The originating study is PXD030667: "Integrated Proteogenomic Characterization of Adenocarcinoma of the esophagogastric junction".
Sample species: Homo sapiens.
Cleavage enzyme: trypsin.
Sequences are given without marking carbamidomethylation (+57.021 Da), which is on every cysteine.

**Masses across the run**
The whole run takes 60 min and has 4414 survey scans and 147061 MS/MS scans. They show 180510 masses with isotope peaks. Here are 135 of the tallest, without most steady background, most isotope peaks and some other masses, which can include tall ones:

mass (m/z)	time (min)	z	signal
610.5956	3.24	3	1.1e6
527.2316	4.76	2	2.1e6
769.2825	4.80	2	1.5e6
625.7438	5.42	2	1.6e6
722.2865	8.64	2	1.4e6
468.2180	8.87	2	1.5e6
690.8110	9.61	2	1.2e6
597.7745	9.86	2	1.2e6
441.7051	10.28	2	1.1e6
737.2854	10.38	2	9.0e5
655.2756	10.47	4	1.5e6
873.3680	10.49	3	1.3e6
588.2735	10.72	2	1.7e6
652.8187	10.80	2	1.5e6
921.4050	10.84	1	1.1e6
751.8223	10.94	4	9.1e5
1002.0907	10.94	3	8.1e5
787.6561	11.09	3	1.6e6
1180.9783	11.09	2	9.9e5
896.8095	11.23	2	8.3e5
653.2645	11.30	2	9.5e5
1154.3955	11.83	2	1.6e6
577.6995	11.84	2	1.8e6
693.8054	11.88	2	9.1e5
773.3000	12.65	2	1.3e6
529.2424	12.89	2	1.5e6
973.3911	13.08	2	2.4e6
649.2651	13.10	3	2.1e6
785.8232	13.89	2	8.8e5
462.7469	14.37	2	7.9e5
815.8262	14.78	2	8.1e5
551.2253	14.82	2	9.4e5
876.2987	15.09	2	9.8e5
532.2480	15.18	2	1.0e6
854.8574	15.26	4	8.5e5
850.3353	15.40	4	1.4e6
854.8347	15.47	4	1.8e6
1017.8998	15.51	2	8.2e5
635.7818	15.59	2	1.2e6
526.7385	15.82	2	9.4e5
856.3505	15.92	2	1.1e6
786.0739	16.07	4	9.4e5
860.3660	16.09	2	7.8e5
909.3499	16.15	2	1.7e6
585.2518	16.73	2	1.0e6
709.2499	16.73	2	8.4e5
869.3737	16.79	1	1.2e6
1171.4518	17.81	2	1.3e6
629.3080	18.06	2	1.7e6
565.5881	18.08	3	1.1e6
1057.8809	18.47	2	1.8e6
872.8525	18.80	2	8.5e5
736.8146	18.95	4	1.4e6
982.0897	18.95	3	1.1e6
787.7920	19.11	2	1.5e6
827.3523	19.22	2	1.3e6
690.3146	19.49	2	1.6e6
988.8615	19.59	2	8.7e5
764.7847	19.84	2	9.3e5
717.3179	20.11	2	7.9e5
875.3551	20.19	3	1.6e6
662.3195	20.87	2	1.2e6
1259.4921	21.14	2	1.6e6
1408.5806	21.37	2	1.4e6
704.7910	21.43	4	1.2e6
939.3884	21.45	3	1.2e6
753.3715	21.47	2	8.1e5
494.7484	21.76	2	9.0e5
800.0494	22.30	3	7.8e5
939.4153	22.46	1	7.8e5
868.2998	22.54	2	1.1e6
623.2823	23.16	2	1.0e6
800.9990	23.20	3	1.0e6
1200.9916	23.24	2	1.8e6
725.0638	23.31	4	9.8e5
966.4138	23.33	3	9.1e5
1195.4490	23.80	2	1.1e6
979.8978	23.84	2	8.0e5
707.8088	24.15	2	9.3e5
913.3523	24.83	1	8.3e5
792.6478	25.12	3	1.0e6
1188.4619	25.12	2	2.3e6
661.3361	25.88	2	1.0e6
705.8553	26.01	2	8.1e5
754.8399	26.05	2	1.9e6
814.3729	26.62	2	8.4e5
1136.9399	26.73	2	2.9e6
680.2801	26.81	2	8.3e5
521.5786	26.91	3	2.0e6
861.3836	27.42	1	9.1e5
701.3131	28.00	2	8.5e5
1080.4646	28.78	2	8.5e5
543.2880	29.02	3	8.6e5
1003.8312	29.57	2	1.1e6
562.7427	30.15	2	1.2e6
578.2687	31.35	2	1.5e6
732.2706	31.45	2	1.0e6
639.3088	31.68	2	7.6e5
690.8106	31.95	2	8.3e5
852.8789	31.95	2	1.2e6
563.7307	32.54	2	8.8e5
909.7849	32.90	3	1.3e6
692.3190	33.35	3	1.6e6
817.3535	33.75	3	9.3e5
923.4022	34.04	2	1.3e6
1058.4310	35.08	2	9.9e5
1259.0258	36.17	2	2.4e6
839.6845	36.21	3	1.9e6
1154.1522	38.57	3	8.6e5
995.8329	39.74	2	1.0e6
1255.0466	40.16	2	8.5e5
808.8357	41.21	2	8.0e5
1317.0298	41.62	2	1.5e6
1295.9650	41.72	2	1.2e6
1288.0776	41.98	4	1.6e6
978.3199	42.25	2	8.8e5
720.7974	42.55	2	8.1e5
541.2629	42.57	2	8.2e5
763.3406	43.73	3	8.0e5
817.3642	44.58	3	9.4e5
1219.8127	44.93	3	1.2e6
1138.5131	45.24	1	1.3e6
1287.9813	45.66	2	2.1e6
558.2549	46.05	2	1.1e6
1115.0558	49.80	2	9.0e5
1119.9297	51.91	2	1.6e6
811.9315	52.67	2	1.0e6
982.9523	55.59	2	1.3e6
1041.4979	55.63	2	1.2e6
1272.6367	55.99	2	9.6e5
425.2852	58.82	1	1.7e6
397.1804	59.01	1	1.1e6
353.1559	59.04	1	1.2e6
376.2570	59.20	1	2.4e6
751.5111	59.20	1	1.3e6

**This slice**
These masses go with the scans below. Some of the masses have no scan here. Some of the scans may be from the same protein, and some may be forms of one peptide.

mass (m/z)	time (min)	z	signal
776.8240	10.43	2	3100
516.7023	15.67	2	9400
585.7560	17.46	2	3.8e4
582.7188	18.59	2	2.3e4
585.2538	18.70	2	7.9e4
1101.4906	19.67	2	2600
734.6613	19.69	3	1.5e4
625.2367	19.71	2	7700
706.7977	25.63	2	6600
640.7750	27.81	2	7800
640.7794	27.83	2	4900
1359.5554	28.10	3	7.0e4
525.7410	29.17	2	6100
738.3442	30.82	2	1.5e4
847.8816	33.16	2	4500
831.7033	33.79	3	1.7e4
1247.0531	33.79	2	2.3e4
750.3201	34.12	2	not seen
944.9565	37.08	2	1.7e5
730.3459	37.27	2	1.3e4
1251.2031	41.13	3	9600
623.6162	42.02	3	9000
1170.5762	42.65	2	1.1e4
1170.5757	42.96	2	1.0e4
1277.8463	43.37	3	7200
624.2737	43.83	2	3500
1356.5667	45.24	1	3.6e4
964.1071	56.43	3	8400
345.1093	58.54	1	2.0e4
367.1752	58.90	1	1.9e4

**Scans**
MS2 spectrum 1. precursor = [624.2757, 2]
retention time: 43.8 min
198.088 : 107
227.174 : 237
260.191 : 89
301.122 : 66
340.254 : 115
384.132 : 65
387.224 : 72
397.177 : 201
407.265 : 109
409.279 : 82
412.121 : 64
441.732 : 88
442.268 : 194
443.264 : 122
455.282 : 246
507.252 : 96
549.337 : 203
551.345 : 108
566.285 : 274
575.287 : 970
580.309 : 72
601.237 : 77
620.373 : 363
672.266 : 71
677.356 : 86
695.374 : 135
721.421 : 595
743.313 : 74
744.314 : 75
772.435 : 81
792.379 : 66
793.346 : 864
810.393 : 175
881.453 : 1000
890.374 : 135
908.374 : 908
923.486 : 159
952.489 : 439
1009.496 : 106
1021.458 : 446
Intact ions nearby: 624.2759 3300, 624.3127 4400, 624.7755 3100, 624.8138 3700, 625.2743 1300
Explained peaks:
mz,ion
407.265,y3 +FLK
549.337,y5 +AA
620.373,y6 +A
721.421,y7 +T
881.453,y8 +C
952.489,y9 +A
198.088,b3-H3PO4
601.237,b7-H3PO4
743.313,b9-H3PO4
890.374,b10-H3PO4
575.287,p-H3PO4++
Potential peptides:
1) S[+79.9663]AGACTAAAFLK (very high, 99%)
From: Cytosol aminopeptidase (LAP3, P28838)

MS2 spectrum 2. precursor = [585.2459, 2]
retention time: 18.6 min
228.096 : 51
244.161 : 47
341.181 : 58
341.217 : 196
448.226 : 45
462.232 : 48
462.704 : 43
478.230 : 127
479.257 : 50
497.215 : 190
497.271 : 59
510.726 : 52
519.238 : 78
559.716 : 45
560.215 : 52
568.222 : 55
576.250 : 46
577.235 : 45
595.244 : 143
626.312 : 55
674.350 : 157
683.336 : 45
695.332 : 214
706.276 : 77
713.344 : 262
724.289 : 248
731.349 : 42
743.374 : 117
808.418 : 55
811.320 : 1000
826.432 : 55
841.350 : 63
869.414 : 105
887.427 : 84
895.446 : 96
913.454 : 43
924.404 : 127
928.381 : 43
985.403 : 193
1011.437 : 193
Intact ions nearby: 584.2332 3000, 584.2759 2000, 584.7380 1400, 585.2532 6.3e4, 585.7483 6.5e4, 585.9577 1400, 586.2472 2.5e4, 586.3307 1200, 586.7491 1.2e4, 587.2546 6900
Explained peaks:
mz,ion
244.161,y2 +PK
341.217,y3 +P
595.244,y5 +SS[+79.9663]
724.289,y6 +E
811.320,y7 +S
924.404,y8 +L
462.704,y8++
1011.437,y9 +S
497.271,y5-H3PO4
577.235,y5-H2O
626.312,y6-H3PO4
706.276,y6-H2O
713.344,y7-H3PO4
826.432,y8-H3PO4
913.454,y9-H3PO4
497.215,y9-H2O++
228.096,b3-H2O
341.181,b4-H2O
576.250,p-H2O++
Potential peptides:
1) ASSLSESS[+79.9663]PPK (moderate, 70%)
2) ASSLSES[+79.9663]SPPK (very low, 15%)
The site of the modification is ambiguous.
From: LIM domain and actin-binding protein 1 (LIMA1, Q9UHB6)

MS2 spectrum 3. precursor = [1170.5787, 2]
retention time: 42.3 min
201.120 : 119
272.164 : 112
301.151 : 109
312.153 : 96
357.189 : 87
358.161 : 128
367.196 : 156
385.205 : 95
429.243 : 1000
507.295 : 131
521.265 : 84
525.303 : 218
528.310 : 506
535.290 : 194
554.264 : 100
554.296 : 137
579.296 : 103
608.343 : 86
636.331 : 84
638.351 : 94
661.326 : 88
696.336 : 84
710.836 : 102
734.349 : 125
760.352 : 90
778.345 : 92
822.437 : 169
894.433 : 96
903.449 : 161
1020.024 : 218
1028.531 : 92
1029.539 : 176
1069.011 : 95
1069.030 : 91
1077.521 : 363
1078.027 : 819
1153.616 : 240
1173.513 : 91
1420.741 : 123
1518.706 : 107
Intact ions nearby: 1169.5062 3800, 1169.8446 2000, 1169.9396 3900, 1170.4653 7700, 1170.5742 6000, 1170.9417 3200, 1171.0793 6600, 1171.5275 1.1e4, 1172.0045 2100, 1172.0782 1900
Explained peaks:
mz,ion
429.243,y5
528.310,y6 +V
1153.616,y13
1518.706,y16 +PTS[+79.9663]
894.433,y19++ +PAT
1077.521,y23++
822.437,b9
1420.741,y16-H3PO4
1028.531,y23-H3PO4++
1069.011,y23-NH3++
535.290,b6-H2O
367.196,internal PPAT
1078.027,y23++ isotope
Potential peptides:
1) SVPPATPATPTS[+79.9663]PATVDAAVPGAGK (moderate, 80%)
2) SVPPATPATPT[+79.9663]SPATVDAAVPGAGK (very low, 10%)
The site of the modification is ambiguous.
From: Phostensin (PPP1R18, Q6NYC8)

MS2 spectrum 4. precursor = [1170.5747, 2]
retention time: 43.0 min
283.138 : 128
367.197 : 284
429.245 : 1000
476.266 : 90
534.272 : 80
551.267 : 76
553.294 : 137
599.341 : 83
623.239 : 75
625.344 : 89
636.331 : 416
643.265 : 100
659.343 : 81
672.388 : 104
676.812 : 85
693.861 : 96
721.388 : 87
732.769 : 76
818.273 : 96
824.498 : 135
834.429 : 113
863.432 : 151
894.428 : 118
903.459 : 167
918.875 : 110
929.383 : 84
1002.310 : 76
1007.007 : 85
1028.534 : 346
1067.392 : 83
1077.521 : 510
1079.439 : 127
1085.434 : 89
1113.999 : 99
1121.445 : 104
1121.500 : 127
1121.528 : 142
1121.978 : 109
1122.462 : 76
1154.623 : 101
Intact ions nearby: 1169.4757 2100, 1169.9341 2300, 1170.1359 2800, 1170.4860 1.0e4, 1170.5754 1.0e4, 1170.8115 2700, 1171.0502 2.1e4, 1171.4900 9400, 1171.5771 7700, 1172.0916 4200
Explained peaks:
mz,ion
429.245,y5
599.341,y7 +AV
894.428,y19++
1077.521,y23++
553.294,b6
721.388,b8 +PA
1028.534,y23-H3PO4++
283.138,internal PGAG
367.197,internal PPAT
Potential peptides:
1) SVPPATPATPTS[+79.9663]PATVDAAVPGAGK (very low, 25%)
2) SVPPATPAT[+79.9663]PTSPATVDAAVPGAGK (very low, 15%)
3) SVPPATPATPTSPAT[+79.9663]VDAAVPGAGK (very low, 10%)
The site of the modification is ambiguous.
From: Phostensin (PPP1R18, Q6NYC8), if the peptide is right

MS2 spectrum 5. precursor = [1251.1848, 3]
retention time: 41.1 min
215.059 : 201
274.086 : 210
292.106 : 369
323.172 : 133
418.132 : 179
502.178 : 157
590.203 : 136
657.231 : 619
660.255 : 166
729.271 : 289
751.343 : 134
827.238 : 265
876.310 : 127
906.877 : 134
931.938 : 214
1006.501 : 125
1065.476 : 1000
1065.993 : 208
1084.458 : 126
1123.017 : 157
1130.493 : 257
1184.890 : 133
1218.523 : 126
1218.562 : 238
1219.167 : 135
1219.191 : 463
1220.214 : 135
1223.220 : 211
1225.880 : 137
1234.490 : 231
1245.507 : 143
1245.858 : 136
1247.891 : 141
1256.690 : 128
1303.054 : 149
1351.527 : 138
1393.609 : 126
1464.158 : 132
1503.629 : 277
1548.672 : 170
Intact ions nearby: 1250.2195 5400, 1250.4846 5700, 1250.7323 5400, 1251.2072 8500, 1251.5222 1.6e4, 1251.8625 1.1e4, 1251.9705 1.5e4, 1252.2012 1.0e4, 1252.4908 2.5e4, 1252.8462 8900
Explained peaks:
mz,ion
1065.476,y19++
502.178,b5
660.255,b7 +SA
827.238,b8 +S[+79.9663]
729.271,b8-H3PO4
1218.523,p-H3PO4+++
1245.507,p-NH3+++
323.172,internal PPGA
Potential peptides:
1) AAEDDSAS[+79.9663]PPGAASDAEPGDEERPGLQVDCVVCGDK (low, 50%)
2) AAEDDSASPPGAAS[+79.9663]DAEPGDEERPGLQVDCVVCGDK (very low, 5%)
3) AAEDDS[+79.9663]ASPPGAASDAEPGDEERPGLQVDCVVCGDK (very low, 5%)
The site of the modification is ambiguous.
From: Nuclear receptor subfamily 2 group F member 6 (NR2F6, P10588), if the peptide is right

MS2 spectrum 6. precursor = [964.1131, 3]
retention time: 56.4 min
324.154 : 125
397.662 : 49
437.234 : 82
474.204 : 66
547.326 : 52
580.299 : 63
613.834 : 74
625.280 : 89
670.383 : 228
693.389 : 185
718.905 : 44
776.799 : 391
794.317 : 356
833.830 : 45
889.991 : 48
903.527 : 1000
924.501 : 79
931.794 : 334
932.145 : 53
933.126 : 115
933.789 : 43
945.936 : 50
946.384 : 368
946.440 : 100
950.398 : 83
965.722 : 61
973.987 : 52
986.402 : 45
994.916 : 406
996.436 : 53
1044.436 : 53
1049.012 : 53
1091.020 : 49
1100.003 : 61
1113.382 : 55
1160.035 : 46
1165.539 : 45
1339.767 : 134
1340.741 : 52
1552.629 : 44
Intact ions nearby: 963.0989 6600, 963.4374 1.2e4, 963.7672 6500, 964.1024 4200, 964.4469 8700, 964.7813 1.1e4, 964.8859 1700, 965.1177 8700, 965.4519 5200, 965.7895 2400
Explained peaks: nothing assigned
Potential peptides: no reliable match

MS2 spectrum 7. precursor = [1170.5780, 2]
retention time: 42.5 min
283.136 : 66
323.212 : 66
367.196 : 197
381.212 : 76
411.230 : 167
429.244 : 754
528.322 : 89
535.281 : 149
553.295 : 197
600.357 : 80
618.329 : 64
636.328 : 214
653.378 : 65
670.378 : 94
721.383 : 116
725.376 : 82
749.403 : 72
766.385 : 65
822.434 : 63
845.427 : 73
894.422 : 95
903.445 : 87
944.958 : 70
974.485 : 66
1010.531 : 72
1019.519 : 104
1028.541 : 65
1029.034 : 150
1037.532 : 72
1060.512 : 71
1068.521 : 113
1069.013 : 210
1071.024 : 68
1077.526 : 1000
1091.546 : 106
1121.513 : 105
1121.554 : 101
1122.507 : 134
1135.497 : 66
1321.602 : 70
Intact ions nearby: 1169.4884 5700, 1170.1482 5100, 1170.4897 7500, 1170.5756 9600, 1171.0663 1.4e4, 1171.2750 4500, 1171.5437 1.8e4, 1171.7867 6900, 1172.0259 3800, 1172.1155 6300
Explained peaks:
mz,ion
429.244,y5
528.322,y6 +V
670.378,y8 +AA
894.422,y19++
944.958,y20++ +T
1077.526,y23++ +PPA
381.212,b4
553.295,b6 +AT
721.383,b8 +PA
822.434,b9 +T
845.427,y19-H3PO4++
1028.541,y23-H3PO4++
1068.521,y23-H2O++
1069.013,y23-NH3++
535.281,b6-H2O
367.196,internal PPAT
1029.034,y23-H3PO4++ isotope
Potential peptides:
1) SVPPATPATPTS[+79.9663]PATVDAAVPGAGK (low, 55%)
2) SVPPATPATPTSPAT[+79.9663]VDAAVPGAGK (very low, 20%)
3) SVPPATPATPT[+79.9663]SPATVDAAVPGAGK (very low, 10%)
The site of the modification is ambiguous.
From: Phostensin (PPP1R18, Q6NYC8)

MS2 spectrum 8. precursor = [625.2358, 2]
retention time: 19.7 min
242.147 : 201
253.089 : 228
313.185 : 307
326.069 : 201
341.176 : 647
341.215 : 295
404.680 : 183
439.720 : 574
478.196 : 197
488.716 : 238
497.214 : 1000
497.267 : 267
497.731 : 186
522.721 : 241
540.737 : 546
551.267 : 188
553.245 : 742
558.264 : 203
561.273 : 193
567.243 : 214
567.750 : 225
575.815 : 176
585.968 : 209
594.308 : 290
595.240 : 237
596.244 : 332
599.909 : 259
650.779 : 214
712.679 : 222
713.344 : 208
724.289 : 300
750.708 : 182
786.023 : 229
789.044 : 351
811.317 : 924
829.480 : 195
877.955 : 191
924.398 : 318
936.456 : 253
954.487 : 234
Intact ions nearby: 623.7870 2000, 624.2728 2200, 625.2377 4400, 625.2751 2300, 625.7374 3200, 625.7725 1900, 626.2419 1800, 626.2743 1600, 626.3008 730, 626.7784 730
Explained peaks:
mz,ion
341.215,y3 +PPK
595.240,y5 +SS[+79.9663]
724.289,y6 +E
811.317,y7 +S
924.398,y8 +L
326.069,b3 +ASS[+79.9663]
497.267,y5-H3PO4
713.344,y7-H3PO4
497.214,y9-H3PO4++
540.737,y10-H3PO4++
341.176,b4-H3PO4
Potential peptides:
1) ASS[+79.9663]LSESS[+79.9663]PPK (moderate, 70%)
2) ASS[+79.9663]LSES[+79.9663]SPPK (very low, 15%)
3) AS[+79.9663]SLSESS[+79.9663]PPK (very low, 10%)
The site of the modification is ambiguous.
From: LIM domain and actin-binding protein 1 (LIMA1, Q9UHB6)

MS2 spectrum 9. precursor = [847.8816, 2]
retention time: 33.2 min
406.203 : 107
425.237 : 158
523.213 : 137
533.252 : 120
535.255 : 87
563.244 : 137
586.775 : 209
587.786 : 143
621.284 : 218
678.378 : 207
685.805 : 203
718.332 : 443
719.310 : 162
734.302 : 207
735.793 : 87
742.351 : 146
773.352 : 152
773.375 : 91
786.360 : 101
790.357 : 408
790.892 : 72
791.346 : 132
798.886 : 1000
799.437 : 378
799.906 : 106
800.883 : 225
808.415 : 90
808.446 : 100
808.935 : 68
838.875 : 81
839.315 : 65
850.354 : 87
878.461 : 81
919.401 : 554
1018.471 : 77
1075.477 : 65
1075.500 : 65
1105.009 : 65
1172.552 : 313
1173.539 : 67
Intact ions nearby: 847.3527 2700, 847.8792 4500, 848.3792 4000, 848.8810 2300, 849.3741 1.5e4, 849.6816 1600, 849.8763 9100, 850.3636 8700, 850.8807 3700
Explained peaks:
mz,ion
533.252,y5
719.310,y7 +GE
790.357,y8 +A
919.401,y9 +E
1018.471,y10 +V
1075.500,y11 +G
1172.552,y12 +P
586.775,y12++
791.346,y15++ +LES[+79.9663]
523.213,b4
621.284,y13-H3PO4++
685.805,y14-H3PO4++
742.351,y15-H3PO4++
425.237,b4-H3PO4
678.378,b7-H3PO4
878.461,b9-H3PO4
798.886,p-H3PO4++
838.875,p-H2O++
Potential peptides:
1) LLES[+79.9663]PGVEAGEGEAEK (very high, 99%)
From: Phostensin (PPP1R18, Q6NYC8)

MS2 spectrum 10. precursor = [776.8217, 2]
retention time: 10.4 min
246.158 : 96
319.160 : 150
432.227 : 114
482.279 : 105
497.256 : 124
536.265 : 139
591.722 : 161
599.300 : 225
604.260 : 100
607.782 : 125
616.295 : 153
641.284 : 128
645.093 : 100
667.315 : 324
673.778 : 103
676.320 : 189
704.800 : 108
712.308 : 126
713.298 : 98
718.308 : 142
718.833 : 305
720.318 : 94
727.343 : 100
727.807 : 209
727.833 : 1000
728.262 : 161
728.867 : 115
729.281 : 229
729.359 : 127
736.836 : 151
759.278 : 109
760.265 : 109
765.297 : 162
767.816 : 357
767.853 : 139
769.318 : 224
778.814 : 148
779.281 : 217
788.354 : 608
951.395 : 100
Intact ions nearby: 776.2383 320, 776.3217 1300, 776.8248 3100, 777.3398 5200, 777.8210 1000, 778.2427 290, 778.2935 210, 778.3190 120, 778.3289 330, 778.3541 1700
Explained peaks: nothing assigned
Potential peptides: not identified

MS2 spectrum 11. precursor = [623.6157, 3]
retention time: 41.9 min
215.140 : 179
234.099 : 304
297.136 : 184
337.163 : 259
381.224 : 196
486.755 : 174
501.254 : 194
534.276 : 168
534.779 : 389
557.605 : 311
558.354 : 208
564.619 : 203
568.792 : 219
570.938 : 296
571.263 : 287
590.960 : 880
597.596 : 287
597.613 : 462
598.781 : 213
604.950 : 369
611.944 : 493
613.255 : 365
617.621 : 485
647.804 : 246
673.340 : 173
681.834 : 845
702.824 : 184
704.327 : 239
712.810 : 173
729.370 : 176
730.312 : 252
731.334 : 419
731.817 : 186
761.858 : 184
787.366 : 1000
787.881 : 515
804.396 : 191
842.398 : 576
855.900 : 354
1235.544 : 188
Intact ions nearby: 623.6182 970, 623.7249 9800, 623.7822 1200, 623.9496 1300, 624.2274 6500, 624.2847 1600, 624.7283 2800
Explained peaks:
mz,ion
842.398,y6
534.276,y8++ +PK
787.366,y12++
855.900,y13++ +H
570.938,y13+++
568.792,y9-H3PO4++
681.834,y11-H3PO4++
704.327,b7-H3PO4
590.960,p-H3PO4+++
617.621,p-H2O+++
Potential peptides:
1) GTHLPES[+79.9663]PKLEDFYR (high, 90%)
From: Bromodomain and PHD finger-containing protein 3 (BRPF3, Q9ULD4)

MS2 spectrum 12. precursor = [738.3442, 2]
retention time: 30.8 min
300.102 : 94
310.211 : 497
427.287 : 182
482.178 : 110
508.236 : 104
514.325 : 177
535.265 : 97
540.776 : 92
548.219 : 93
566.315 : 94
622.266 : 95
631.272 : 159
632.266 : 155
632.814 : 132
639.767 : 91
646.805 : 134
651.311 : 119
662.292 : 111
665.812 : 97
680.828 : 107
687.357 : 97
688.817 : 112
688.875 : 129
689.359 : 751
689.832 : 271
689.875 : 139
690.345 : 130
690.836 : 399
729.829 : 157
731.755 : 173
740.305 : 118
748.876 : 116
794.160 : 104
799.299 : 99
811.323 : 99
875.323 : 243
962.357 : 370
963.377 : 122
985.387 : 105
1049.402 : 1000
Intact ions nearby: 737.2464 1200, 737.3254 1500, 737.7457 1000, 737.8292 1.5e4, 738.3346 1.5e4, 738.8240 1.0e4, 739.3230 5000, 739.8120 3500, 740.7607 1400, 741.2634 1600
Explained peaks:
mz,ion
651.311,y7
875.323,y9 +GS[+79.9663]
962.357,y10 +S
1049.402,y11 +S
631.272,y13++ +LV
427.287,b4
514.325,b5 +S
811.323,y9-CH4SO
985.387,y11-CH4SO
622.266,y13-H2O++
632.814,y14-H3PO4++
310.211,b3-H2O
689.359,p-H3PO4++
729.829,p-NH3++
Potential peptides:
1) ITLVSSGS[+79.9663]GTM[+15.9949]GAAK (high, 85%)
From: Flotillin-1 (FLOT1, O75955)

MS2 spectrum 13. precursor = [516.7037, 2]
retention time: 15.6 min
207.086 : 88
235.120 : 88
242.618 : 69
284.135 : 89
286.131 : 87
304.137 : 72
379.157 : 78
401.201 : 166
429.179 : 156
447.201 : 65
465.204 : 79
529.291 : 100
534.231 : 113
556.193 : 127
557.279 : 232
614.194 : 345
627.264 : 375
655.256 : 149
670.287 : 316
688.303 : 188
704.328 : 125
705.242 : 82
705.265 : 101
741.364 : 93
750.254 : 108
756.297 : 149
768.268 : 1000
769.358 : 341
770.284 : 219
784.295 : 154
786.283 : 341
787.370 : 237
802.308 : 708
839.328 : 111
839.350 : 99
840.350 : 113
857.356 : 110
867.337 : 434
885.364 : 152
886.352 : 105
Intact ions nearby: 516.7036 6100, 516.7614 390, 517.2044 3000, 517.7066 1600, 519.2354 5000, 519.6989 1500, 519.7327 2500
Explained peaks:
mz,ion
401.201,y4
705.265,y6 +HS[+79.9663]
802.308,y7 +P
465.204,b4
786.283,b7 +S[+79.9663]PG
885.364,b8 +V
704.328,y7-H3PO4
784.295,y7-H2O
447.201,b4-H2O
534.231,b5-H3PO4
614.194,b5-H2O
688.303,b7-H3PO4
768.268,b7-H2O
787.370,b8-H3PO4
867.337,b8-H2O
857.356,a8
235.120,internal PH
556.193,internal PHS[+79.9663]PG
655.256,internal PHS[+79.9663]PGV
Potential peptides:
1) ETPHS[+79.9663]PGVE (very high, 99%)
From: LIM domain and actin-binding protein 1 (LIMA1, Q9UHB6)

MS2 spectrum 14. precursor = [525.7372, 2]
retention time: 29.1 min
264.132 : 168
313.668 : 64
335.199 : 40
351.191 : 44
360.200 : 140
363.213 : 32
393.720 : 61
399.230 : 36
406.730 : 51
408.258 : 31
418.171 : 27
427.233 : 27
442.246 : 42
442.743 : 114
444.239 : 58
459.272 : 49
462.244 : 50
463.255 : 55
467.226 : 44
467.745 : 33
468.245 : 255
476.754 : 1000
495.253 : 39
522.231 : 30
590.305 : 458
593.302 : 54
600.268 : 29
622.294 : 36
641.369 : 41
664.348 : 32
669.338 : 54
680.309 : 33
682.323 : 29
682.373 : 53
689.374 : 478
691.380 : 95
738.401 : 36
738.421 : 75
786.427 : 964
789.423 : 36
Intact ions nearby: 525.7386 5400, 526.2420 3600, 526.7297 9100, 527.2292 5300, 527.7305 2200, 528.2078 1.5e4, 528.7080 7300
Explained peaks:
mz,ion
360.200,y4
459.272,y5 +V
590.305,y6 +M
689.374,y7 +V
786.427,y8 +P
393.720,y8++
442.246,y9++ +P
264.132,b3-H3PO4
593.302,b6-H3PO4
664.348,b7-H3PO4
476.754,p-H3PO4++
Potential peptides:
1) S[+79.9663]PPVMVAGGR (very high, 99%)
From: Flotillin-1 (FLOT1, O75955)

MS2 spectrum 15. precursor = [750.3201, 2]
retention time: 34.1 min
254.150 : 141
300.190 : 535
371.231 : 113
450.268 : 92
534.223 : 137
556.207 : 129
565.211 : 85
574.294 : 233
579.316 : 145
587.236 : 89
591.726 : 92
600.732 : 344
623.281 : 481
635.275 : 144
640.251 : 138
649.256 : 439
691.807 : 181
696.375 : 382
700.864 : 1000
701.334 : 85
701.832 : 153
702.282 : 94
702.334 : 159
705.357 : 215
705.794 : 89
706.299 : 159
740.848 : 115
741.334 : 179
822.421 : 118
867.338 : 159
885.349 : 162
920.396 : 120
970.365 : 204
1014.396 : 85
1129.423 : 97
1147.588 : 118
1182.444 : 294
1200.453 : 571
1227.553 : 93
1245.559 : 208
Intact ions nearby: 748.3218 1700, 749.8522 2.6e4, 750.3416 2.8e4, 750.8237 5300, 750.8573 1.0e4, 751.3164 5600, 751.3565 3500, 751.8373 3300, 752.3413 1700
Explained peaks:
mz,ion
300.190,y3 +PIA
371.231,y4 +A
635.275,y12++
885.349,b8
1014.396,b9 +E
1129.423,b10 +D
565.211,b10++
1200.453,b11 +A
600.732,b11++
649.256,b12++ +P
705.794,b13++ +I
534.223,b5-H3PO4
867.338,b8-H2O
556.207,b10-H2O++
1182.444,b11-H2O
591.726,b11-H2O++
640.251,b12-H2O++
701.334,p-H3PO4++
741.334,p-H2O++
254.150,internal PGV
Potential peptides:
1) ETPHS[+79.9663]PGVEDAPIA (high, 95%)
From: LIM domain and actin-binding protein 1 (LIMA1, Q9UHB6)

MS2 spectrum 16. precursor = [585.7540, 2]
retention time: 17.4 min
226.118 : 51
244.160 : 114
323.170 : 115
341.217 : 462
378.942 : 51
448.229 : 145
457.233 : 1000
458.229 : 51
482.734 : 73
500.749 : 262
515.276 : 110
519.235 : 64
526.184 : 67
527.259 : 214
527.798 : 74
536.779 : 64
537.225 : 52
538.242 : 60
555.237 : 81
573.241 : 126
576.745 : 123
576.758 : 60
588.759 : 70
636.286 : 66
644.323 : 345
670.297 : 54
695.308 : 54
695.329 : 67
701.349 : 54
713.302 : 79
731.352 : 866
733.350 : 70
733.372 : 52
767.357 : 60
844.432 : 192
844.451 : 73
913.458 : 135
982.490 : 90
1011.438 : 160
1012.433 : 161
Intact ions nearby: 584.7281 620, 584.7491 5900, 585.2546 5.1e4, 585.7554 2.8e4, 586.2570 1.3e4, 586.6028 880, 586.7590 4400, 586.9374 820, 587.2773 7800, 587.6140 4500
Explained peaks:
mz,ion
244.160,y2 +PK
341.217,y3 +P
515.276,y5 +SS
644.323,y6 +E
731.352,y7 +S
844.432,y8 +L
1011.438,y9 +S[+79.9663]
526.184,b5
913.458,y9-H3PO4
457.233,y9-H3PO4++
500.749,y10-H3PO4++
576.745,p-NH3++
1012.433,y9 isotope
Potential peptides:
1) ASS[+79.9663]LSESSPPK with an M+1 precursor (high, 90%)
From: LIM domain and actin-binding protein 1 (LIMA1, Q9UHB6)

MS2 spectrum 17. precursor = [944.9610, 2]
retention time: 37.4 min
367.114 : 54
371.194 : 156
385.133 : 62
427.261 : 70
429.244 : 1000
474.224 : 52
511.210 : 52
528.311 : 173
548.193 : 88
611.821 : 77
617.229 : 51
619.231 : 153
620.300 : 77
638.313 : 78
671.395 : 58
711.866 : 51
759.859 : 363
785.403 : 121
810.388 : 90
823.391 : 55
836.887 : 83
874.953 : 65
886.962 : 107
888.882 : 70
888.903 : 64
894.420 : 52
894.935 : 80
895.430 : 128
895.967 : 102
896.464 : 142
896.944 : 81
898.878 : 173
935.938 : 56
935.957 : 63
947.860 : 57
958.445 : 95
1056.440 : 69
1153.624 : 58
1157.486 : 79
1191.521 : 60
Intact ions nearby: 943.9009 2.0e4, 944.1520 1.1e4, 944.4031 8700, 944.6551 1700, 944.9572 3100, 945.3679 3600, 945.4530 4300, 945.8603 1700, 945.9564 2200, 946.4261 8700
Explained peaks:
mz,ion
429.244,y5
528.311,y6 +V
785.403,y9 +DAA
1153.624,y13
759.859,y16++ +PTS[+79.9663]
810.388,y17++ +T
894.420,y19++ +PA
371.194,b4
611.821,y14-H3PO4++
836.887,y18-H2O++
638.313,b7-H3PO4
895.967,p-H3PO4++
935.957,p-H2O++
896.464,p-H3PO4++ isotope
Potential peptides:
1) TPATPTS[+79.9663]PATVDAAVPGAGK (high, 85%)
From: Phostensin (PPP1R18, Q6NYC8)

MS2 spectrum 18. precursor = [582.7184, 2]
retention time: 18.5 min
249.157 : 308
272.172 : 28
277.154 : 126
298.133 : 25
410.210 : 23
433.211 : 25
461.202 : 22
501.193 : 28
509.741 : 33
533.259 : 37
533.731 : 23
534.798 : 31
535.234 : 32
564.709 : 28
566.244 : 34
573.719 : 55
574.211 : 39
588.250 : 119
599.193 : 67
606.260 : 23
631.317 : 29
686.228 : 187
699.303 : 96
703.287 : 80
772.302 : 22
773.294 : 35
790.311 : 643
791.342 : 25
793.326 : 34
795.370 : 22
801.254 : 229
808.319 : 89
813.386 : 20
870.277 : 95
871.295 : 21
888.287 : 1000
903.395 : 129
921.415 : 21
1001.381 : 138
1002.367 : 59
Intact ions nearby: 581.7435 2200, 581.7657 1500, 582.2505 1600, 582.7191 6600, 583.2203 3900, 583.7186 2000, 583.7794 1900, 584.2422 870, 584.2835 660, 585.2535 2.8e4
Explained peaks:
mz,ion
272.172,y2 +PR
599.193,y4 +CS[+79.9663]
686.228,y5 +S
801.254,y6 +D
888.287,y7 +S
1001.381,y8 +L
501.193,y8++
277.154,b2 +YL
566.244,b5 +SDS
588.250,y5-H3PO4
703.287,y6-H3PO4
790.311,y7-H3PO4
870.277,y7-H2O
903.395,y8-H3PO4
461.202,b4-H2O
249.157,a2
533.731,p-H3PO4++
573.719,p-H2O++
574.211,p-NH3++
Potential peptides:
1) YLSDSCS[+79.9663]PR (very high, 98%)
From: Conserved oligomeric Golgi complex subunit 7 (COG7, P83436)

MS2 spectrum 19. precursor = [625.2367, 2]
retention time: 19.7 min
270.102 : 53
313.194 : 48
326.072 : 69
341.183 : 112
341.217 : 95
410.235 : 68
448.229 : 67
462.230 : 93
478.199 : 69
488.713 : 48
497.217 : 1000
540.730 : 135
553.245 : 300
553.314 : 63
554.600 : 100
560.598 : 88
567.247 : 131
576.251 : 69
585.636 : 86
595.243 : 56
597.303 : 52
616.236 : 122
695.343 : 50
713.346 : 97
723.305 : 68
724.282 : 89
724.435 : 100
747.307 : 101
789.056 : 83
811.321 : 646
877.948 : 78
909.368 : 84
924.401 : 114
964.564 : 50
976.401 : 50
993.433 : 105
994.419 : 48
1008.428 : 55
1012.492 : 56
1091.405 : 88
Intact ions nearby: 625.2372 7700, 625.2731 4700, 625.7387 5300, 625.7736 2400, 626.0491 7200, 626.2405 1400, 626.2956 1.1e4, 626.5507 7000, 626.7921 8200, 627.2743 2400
Explained peaks:
mz,ion
341.217,y3 +PPK
595.243,y5 +SS[+79.9663]
724.282,y6 +E
811.321,y7 +S
924.401,y8 +L
1091.405,y9 +S[+79.9663]
326.072,b3 +ASS[+79.9663]
410.235,y4-H3PO4
713.346,y7-H3PO4
993.433,y9-H3PO4
497.217,y9-H3PO4++
540.730,y10-H3PO4++
341.183,b4-H3PO4
576.251,p-H3PO4++
616.236,p-H2O++
Potential peptides:
1) ASS[+79.9663]LSESS[+79.9663]PPK (high, 85%)
2) AS[+79.9663]SLSESS[+79.9663]PPK (very low, 10%)
The site of the modification is ambiguous.
From: LIM domain and actin-binding protein 1 (LIMA1, Q9UHB6)

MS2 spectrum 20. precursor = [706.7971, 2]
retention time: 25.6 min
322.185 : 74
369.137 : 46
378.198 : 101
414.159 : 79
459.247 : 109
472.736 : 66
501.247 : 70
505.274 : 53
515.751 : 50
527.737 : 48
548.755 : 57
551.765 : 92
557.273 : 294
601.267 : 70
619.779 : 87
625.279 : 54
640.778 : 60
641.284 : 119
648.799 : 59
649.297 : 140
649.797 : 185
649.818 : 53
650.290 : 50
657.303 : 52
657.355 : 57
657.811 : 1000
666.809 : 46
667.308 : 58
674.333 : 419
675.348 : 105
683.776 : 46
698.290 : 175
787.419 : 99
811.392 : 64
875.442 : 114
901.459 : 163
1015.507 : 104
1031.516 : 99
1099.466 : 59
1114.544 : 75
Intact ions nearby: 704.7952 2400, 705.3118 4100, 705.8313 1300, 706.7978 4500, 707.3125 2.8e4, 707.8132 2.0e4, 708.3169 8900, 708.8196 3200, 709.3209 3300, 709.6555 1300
Explained peaks:
mz,ion
322.185,y2 +FR
459.247,y3 +H
674.333,y5 +SQ
787.419,y6 +L
901.459,y7 +N
515.751,y8++ +E
657.303,y5-NH3
557.273,y9-H3PO4++
414.159,b4-H3PO4
641.284,b6-H3PO4
657.811,p-H3PO4++
698.290,p-NH3++
Potential peptides:
1) SNT[+79.9663]ENLSQHFR (high, 90%)
2) S[+79.9663]NTENLSQHFR (very low, 10%)
The site of the modification is ambiguous.
From: LIM domain and actin-binding protein 1 (LIMA1, Q9UHB6)

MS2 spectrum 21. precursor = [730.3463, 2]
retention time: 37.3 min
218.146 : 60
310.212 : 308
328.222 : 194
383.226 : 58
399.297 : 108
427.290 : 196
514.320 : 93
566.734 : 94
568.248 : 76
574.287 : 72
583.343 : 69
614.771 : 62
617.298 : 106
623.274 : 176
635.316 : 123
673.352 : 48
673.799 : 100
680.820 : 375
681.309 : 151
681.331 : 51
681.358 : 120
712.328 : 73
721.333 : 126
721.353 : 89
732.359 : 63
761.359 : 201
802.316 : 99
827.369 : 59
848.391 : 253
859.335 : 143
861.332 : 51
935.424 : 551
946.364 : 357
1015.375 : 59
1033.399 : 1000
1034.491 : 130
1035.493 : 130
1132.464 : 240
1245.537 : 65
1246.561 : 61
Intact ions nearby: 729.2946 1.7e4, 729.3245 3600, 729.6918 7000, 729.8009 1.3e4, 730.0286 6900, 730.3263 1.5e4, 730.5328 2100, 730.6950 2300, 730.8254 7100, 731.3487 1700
Compared with scan 12, this peptide measures about 16.00 Da lighter. The peaks in common include scan 12's b4 and b5. Moved by the same mass, divided by the ion's charge: that scan's y7 to 635.316, y9 to 859.335, y10 to 946.364, y11 to 1033.399, y13++ to 623.274.
Explained peaks:
mz,ion
218.146,y2 +AK
635.316,y7
802.316,y8 +S[+79.9663]
859.335,y9 +G
946.364,y10 +S
1033.399,y11 +S
1132.464,y12 +V
566.734,y12++
1245.537,y13 +L
623.274,y13++
673.799,y14++ +T
328.222,b3 +ITL
427.290,b4 +V
514.320,b5 +S
617.298,y7-H2O
761.359,y9-H3PO4
848.391,y10-H3PO4
935.424,y11-H3PO4
1015.375,y11-H2O
1034.491,y12-H3PO4
574.287,y13-H3PO4++
614.771,y13-NH3++
310.212,b3-H2O
583.343,b6-H2O
399.297,a4
681.358,p-H3PO4++
721.333,p-H2O++
1035.493,y12-H3PO4 isotope
Potential peptides:
1) ITLVSSGS[+79.9663]GTMGAAK (high, 90%)
2) ITLVSSGSGT[+79.9663]MGAAK (very low, 10%)
The site of the modification is ambiguous.
From: Flotillin-1 (FLOT1, O75955)

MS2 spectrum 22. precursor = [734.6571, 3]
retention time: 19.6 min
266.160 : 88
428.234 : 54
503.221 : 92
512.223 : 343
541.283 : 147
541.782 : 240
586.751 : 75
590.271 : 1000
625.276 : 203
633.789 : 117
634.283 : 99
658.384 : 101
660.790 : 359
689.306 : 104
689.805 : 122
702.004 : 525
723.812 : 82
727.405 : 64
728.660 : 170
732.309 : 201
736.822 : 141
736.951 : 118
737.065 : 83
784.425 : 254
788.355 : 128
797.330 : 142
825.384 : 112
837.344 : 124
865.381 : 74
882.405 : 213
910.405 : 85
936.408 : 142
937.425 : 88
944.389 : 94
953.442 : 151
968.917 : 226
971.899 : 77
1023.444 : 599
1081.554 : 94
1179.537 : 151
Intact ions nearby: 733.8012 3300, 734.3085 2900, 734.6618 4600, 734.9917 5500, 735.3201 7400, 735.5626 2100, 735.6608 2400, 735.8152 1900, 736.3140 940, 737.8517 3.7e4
Explained peaks:
mz,ion
658.384,y8
825.384,y9 +S[+79.9663]
882.405,y10 +G
953.442,y11 +A
1179.537,y13 +PE
590.271,y13++
633.789,y14++ +S
968.917,y22++
266.160,b2 +KH
865.381,b9
936.408,b10 +A
1023.444,b11 +S
512.223,b11++
625.276,b13++ +PE
660.790,b14++ +A
689.306,b15++ +G
971.899,b22++
727.405,y9-H3PO4
784.425,y10-H3PO4
428.234,y11-H3PO4++
1081.554,y13-H3PO4
541.283,y13-H3PO4++
503.221,b11-H2O++
723.812,b16-H3PO4++
702.004,p-H3PO4+++
728.660,p-H2O+++
689.805,b15++ isotope
Potential peptides:
1) KHPGGGESDASPEAGS[+79.9663]GGGGVALK (high, 90%)
From: Large neutral amino acids transporter small subunit 2 (SLC7A8, Q9UHI5)

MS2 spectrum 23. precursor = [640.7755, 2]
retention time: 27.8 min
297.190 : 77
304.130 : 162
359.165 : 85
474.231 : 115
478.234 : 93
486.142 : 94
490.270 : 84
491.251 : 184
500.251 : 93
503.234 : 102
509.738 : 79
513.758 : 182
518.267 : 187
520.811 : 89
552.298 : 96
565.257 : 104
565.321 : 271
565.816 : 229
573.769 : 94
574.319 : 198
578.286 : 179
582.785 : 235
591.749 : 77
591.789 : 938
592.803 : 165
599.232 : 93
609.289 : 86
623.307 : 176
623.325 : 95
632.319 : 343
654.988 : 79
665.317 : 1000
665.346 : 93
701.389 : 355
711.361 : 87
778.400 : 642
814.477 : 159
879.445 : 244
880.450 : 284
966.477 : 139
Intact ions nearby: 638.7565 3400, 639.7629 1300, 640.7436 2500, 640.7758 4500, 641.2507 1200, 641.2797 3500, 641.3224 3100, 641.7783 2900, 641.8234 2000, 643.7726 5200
Explained peaks:
mz,ion
491.251,y4
578.286,y5 +S
665.317,y6 +S
778.400,y7 +I
879.445,y8 +T
966.477,y9 +S
474.231,y4-NH3
304.130,b3-H3PO4
591.789,p-H3PO4++
Potential peptides:
1) S[+79.9663]FSTISSSTQR (very high, 98%)
From: Transmembrane protein 134 (TMEM134, Q9H6X4)

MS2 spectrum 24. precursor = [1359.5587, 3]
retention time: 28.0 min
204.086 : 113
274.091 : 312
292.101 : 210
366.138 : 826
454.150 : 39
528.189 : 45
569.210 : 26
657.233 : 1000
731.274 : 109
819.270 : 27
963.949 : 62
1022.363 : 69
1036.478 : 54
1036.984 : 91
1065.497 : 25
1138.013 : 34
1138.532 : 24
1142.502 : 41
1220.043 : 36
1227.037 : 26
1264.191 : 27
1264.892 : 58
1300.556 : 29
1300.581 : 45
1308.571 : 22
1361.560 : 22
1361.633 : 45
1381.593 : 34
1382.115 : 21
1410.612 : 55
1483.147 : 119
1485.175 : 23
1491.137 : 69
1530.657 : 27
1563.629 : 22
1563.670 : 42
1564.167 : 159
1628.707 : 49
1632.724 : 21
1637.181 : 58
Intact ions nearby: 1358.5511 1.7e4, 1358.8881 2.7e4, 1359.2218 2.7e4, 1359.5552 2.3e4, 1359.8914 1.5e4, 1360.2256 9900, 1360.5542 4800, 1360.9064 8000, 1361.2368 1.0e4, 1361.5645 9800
Explained peaks: nothing assigned
Potential peptides: no peptide assigned

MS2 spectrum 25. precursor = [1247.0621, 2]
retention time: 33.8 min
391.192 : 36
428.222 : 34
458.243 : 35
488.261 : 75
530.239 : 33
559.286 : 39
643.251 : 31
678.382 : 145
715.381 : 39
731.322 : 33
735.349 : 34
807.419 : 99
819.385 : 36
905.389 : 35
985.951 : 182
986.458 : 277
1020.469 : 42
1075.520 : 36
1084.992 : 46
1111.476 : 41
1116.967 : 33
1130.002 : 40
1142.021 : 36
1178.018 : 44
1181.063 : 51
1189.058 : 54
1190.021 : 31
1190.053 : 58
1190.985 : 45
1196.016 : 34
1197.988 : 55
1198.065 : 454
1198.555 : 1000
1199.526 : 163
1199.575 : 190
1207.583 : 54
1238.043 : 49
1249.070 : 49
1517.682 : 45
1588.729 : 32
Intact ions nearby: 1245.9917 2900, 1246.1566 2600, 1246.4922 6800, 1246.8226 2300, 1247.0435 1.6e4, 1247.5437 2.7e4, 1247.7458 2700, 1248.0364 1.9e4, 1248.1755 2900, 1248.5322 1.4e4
Against scan 9, this peptide measures about 798.36 Da heavier. Moved by the same mass, divided by the ion's charge: scan 9's y7 to 1517.682 (y15 here), y8 to 1588.729 (y16 here), y12++ to 985.951 (y20++ here).
Explained peaks:
mz,ion
488.261,y5
559.286,y6 +A
1517.682,y15
1588.729,y16 +A
985.951,y20++
905.389,b8
1020.469,y21-H3PO4++
1084.992,y22-H3PO4++
678.382,b7-H3PO4
807.419,b8-H3PO4
1198.065,p-H3PO4++
1238.043,p-H2O++
986.458,y20++ isotope
Potential peptides:
1) LLES[+79.9663]PGVEAGEGEAEKEEAGAQGR (high, 90%)
From: Phostensin (PPP1R18, Q6NYC8)

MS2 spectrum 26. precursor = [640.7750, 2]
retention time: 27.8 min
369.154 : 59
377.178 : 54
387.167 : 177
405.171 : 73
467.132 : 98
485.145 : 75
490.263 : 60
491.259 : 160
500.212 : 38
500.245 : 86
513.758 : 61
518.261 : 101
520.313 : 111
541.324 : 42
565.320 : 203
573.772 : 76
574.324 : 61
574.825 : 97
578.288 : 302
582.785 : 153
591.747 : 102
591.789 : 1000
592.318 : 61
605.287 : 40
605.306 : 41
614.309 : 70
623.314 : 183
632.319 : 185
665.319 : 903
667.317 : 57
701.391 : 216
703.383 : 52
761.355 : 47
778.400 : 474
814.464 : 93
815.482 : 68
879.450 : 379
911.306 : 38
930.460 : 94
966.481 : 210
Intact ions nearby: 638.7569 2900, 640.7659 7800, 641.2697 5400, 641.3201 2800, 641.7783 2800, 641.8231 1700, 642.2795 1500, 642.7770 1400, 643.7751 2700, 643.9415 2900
Same precursor as scan 23 and at about the same time. Recurring here: scan 23's y4, y5, y6, y7, y8 and y9.
Explained peaks:
mz,ion
491.259,y4
578.288,y5 +S
665.319,y6 +S
778.400,y7 +I
879.450,y8 +T
966.481,y9 +S
405.171,b4-H3PO4
485.145,b4-H2O
518.261,b5-H3PO4
605.287,b6-H3PO4
591.789,p-H3PO4++
Potential peptides:
1) S[+79.9663]FSTISSSTQR (very high, 99%)
From: Transmembrane protein 134 (TMEM134, Q9H6X4)

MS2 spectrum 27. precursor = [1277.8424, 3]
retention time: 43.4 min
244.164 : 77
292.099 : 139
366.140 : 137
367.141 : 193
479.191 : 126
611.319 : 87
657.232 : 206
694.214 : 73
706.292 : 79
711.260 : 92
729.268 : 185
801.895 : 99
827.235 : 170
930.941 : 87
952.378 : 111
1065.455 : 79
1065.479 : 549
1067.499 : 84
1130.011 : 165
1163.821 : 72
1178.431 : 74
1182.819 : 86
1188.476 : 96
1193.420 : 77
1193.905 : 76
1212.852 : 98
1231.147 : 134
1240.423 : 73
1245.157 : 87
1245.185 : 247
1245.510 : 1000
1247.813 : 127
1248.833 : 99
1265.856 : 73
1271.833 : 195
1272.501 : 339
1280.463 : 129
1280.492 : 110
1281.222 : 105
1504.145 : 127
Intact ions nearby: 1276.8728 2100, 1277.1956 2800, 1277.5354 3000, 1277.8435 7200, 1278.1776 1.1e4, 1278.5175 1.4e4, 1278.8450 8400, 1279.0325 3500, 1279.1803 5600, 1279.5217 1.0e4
Explained peaks:
mz,ion
479.191,y4
952.378,y8
801.895,y14++
930.941,y16++ +EE
1065.479,y19++ +PGD
1130.011,y20++ +E
827.235,b8
1193.420,b23++
729.268,b8-H3PO4
1245.185,p-H3PO4+++
1271.833,p-H2O+++
1245.510,p-H3PO4+++ isotope
Potential peptides:
1) AAEDDSAS[+79.9663]PPGAAS[+79.9663]DAEPGDEERPGLQVDCVVCGDK (very low, 35%)
2) AAEDDS[+79.9663]ASPPGAAS[+79.9663]DAEPGDEERPGLQVDCVVCGDK (very low, 20%)
The site of the modification is ambiguous.
From: Nuclear receptor subfamily 2 group F member 6 (NR2F6, P10588), if the peptide is right

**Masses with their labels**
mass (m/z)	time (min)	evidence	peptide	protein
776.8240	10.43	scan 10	unlabelled	-
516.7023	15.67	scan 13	ETPHS[+79.9663]PGVE	LIMA1
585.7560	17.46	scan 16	ASS[+79.9663]LSESSPPK with an M+1 precursor	LIMA1
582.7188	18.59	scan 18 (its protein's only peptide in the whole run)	YLSDSCS[+79.9663]PR	COG7 (rests on one peptide)
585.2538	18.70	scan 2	ASSLSESS[+79.9663]PPK (site uncertain)	LIMA1
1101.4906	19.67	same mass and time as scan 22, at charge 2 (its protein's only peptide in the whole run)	KHPGGGESDASPEAGS[+79.9663]GGGGVALK	SLC7A8 (rests on one peptide)
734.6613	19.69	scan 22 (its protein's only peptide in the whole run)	KHPGGGESDASPEAGS[+79.9663]GGGGVALK	SLC7A8 (rests on one peptide)
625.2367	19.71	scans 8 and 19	ASS[+79.9663]LSESS[+79.9663]PPK (site uncertain)	LIMA1
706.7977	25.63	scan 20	SNT[+79.9663]ENLSQHFR (site uncertain)	LIMA1
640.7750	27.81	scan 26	S[+79.9663]FSTISSSTQR	TMEM134
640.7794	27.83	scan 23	S[+79.9663]FSTISSSTQR	TMEM134
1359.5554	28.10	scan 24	unlabelled	-
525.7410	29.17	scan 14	S[+79.9663]PPVMVAGGR	FLOT1
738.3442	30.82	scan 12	ITLVSSGS[+79.9663]GTM[+15.9949]GAAK	FLOT1
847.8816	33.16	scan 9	LLES[+79.9663]PGVEAGEGEAEK	PPP1R18
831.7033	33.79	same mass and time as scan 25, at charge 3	LLES[+79.9663]PGVEAGEGEAEKEEAGAQGR	PPP1R18
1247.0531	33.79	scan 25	LLES[+79.9663]PGVEAGEGEAEKEEAGAQGR	PPP1R18
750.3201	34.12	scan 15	ETPHS[+79.9663]PGVEDAPIA	LIMA1
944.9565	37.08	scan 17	TPATPTS[+79.9663]PATVDAAVPGAGK	PPP1R18
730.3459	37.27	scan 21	ITLVSSGS[+79.9663]GTMGAAK (site uncertain)	FLOT1
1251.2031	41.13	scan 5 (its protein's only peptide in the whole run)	AAEDDSAS[+79.9663]PPGAASDAEPGDEERPGLQVDCVVCGDK (only a guess)	NR2F6, if the peptide is right (rests on one peptide)
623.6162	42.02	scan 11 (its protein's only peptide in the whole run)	GTHLPES[+79.9663]PKLEDFYR	BRPF3 (rests on one peptide)
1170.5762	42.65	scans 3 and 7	SVPPATPATPTS[+79.9663]PATVDAAVPGAGK (site uncertain)	PPP1R18
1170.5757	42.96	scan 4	SVPPATPATPTS[+79.9663]PATVDAAVPGAGK (only a guess)	PPP1R18, if the peptide is right
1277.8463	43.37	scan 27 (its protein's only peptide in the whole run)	AAEDDSAS[+79.9663]PPGAAS[+79.9663]DAEPGDEERPGLQVDCVVCGDK (only a guess)	NR2F6, if the peptide is right (rests on one peptide)
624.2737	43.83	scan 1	S[+79.9663]AGACTAAAFLK	LAP3
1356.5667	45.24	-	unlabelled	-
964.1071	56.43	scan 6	unlabelled	-
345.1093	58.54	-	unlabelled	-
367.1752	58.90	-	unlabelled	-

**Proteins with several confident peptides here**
- Scans 2, 8, 13, 15, 16, 19 and 20: 4 peptides of LIM domain and actin-binding protein 1 (LIMA1, Q9UHB6). These scans cover residues 55-65, 367-377 and 486-499 of its 759 residues.
- Scans 3, 7, 9, 17 and 25: 4 peptides of Phostensin (PPP1R18, Q6NYC8). These scans cover residues 365-388 and 479-503 of its 613 residues. Scan 4 may belong here too.
- Scans 12, 14 and 21: 2 peptides of Flotillin-1 (FLOT1, O75955). These scans cover residues 19-28 and 378-392 of its 427 residues.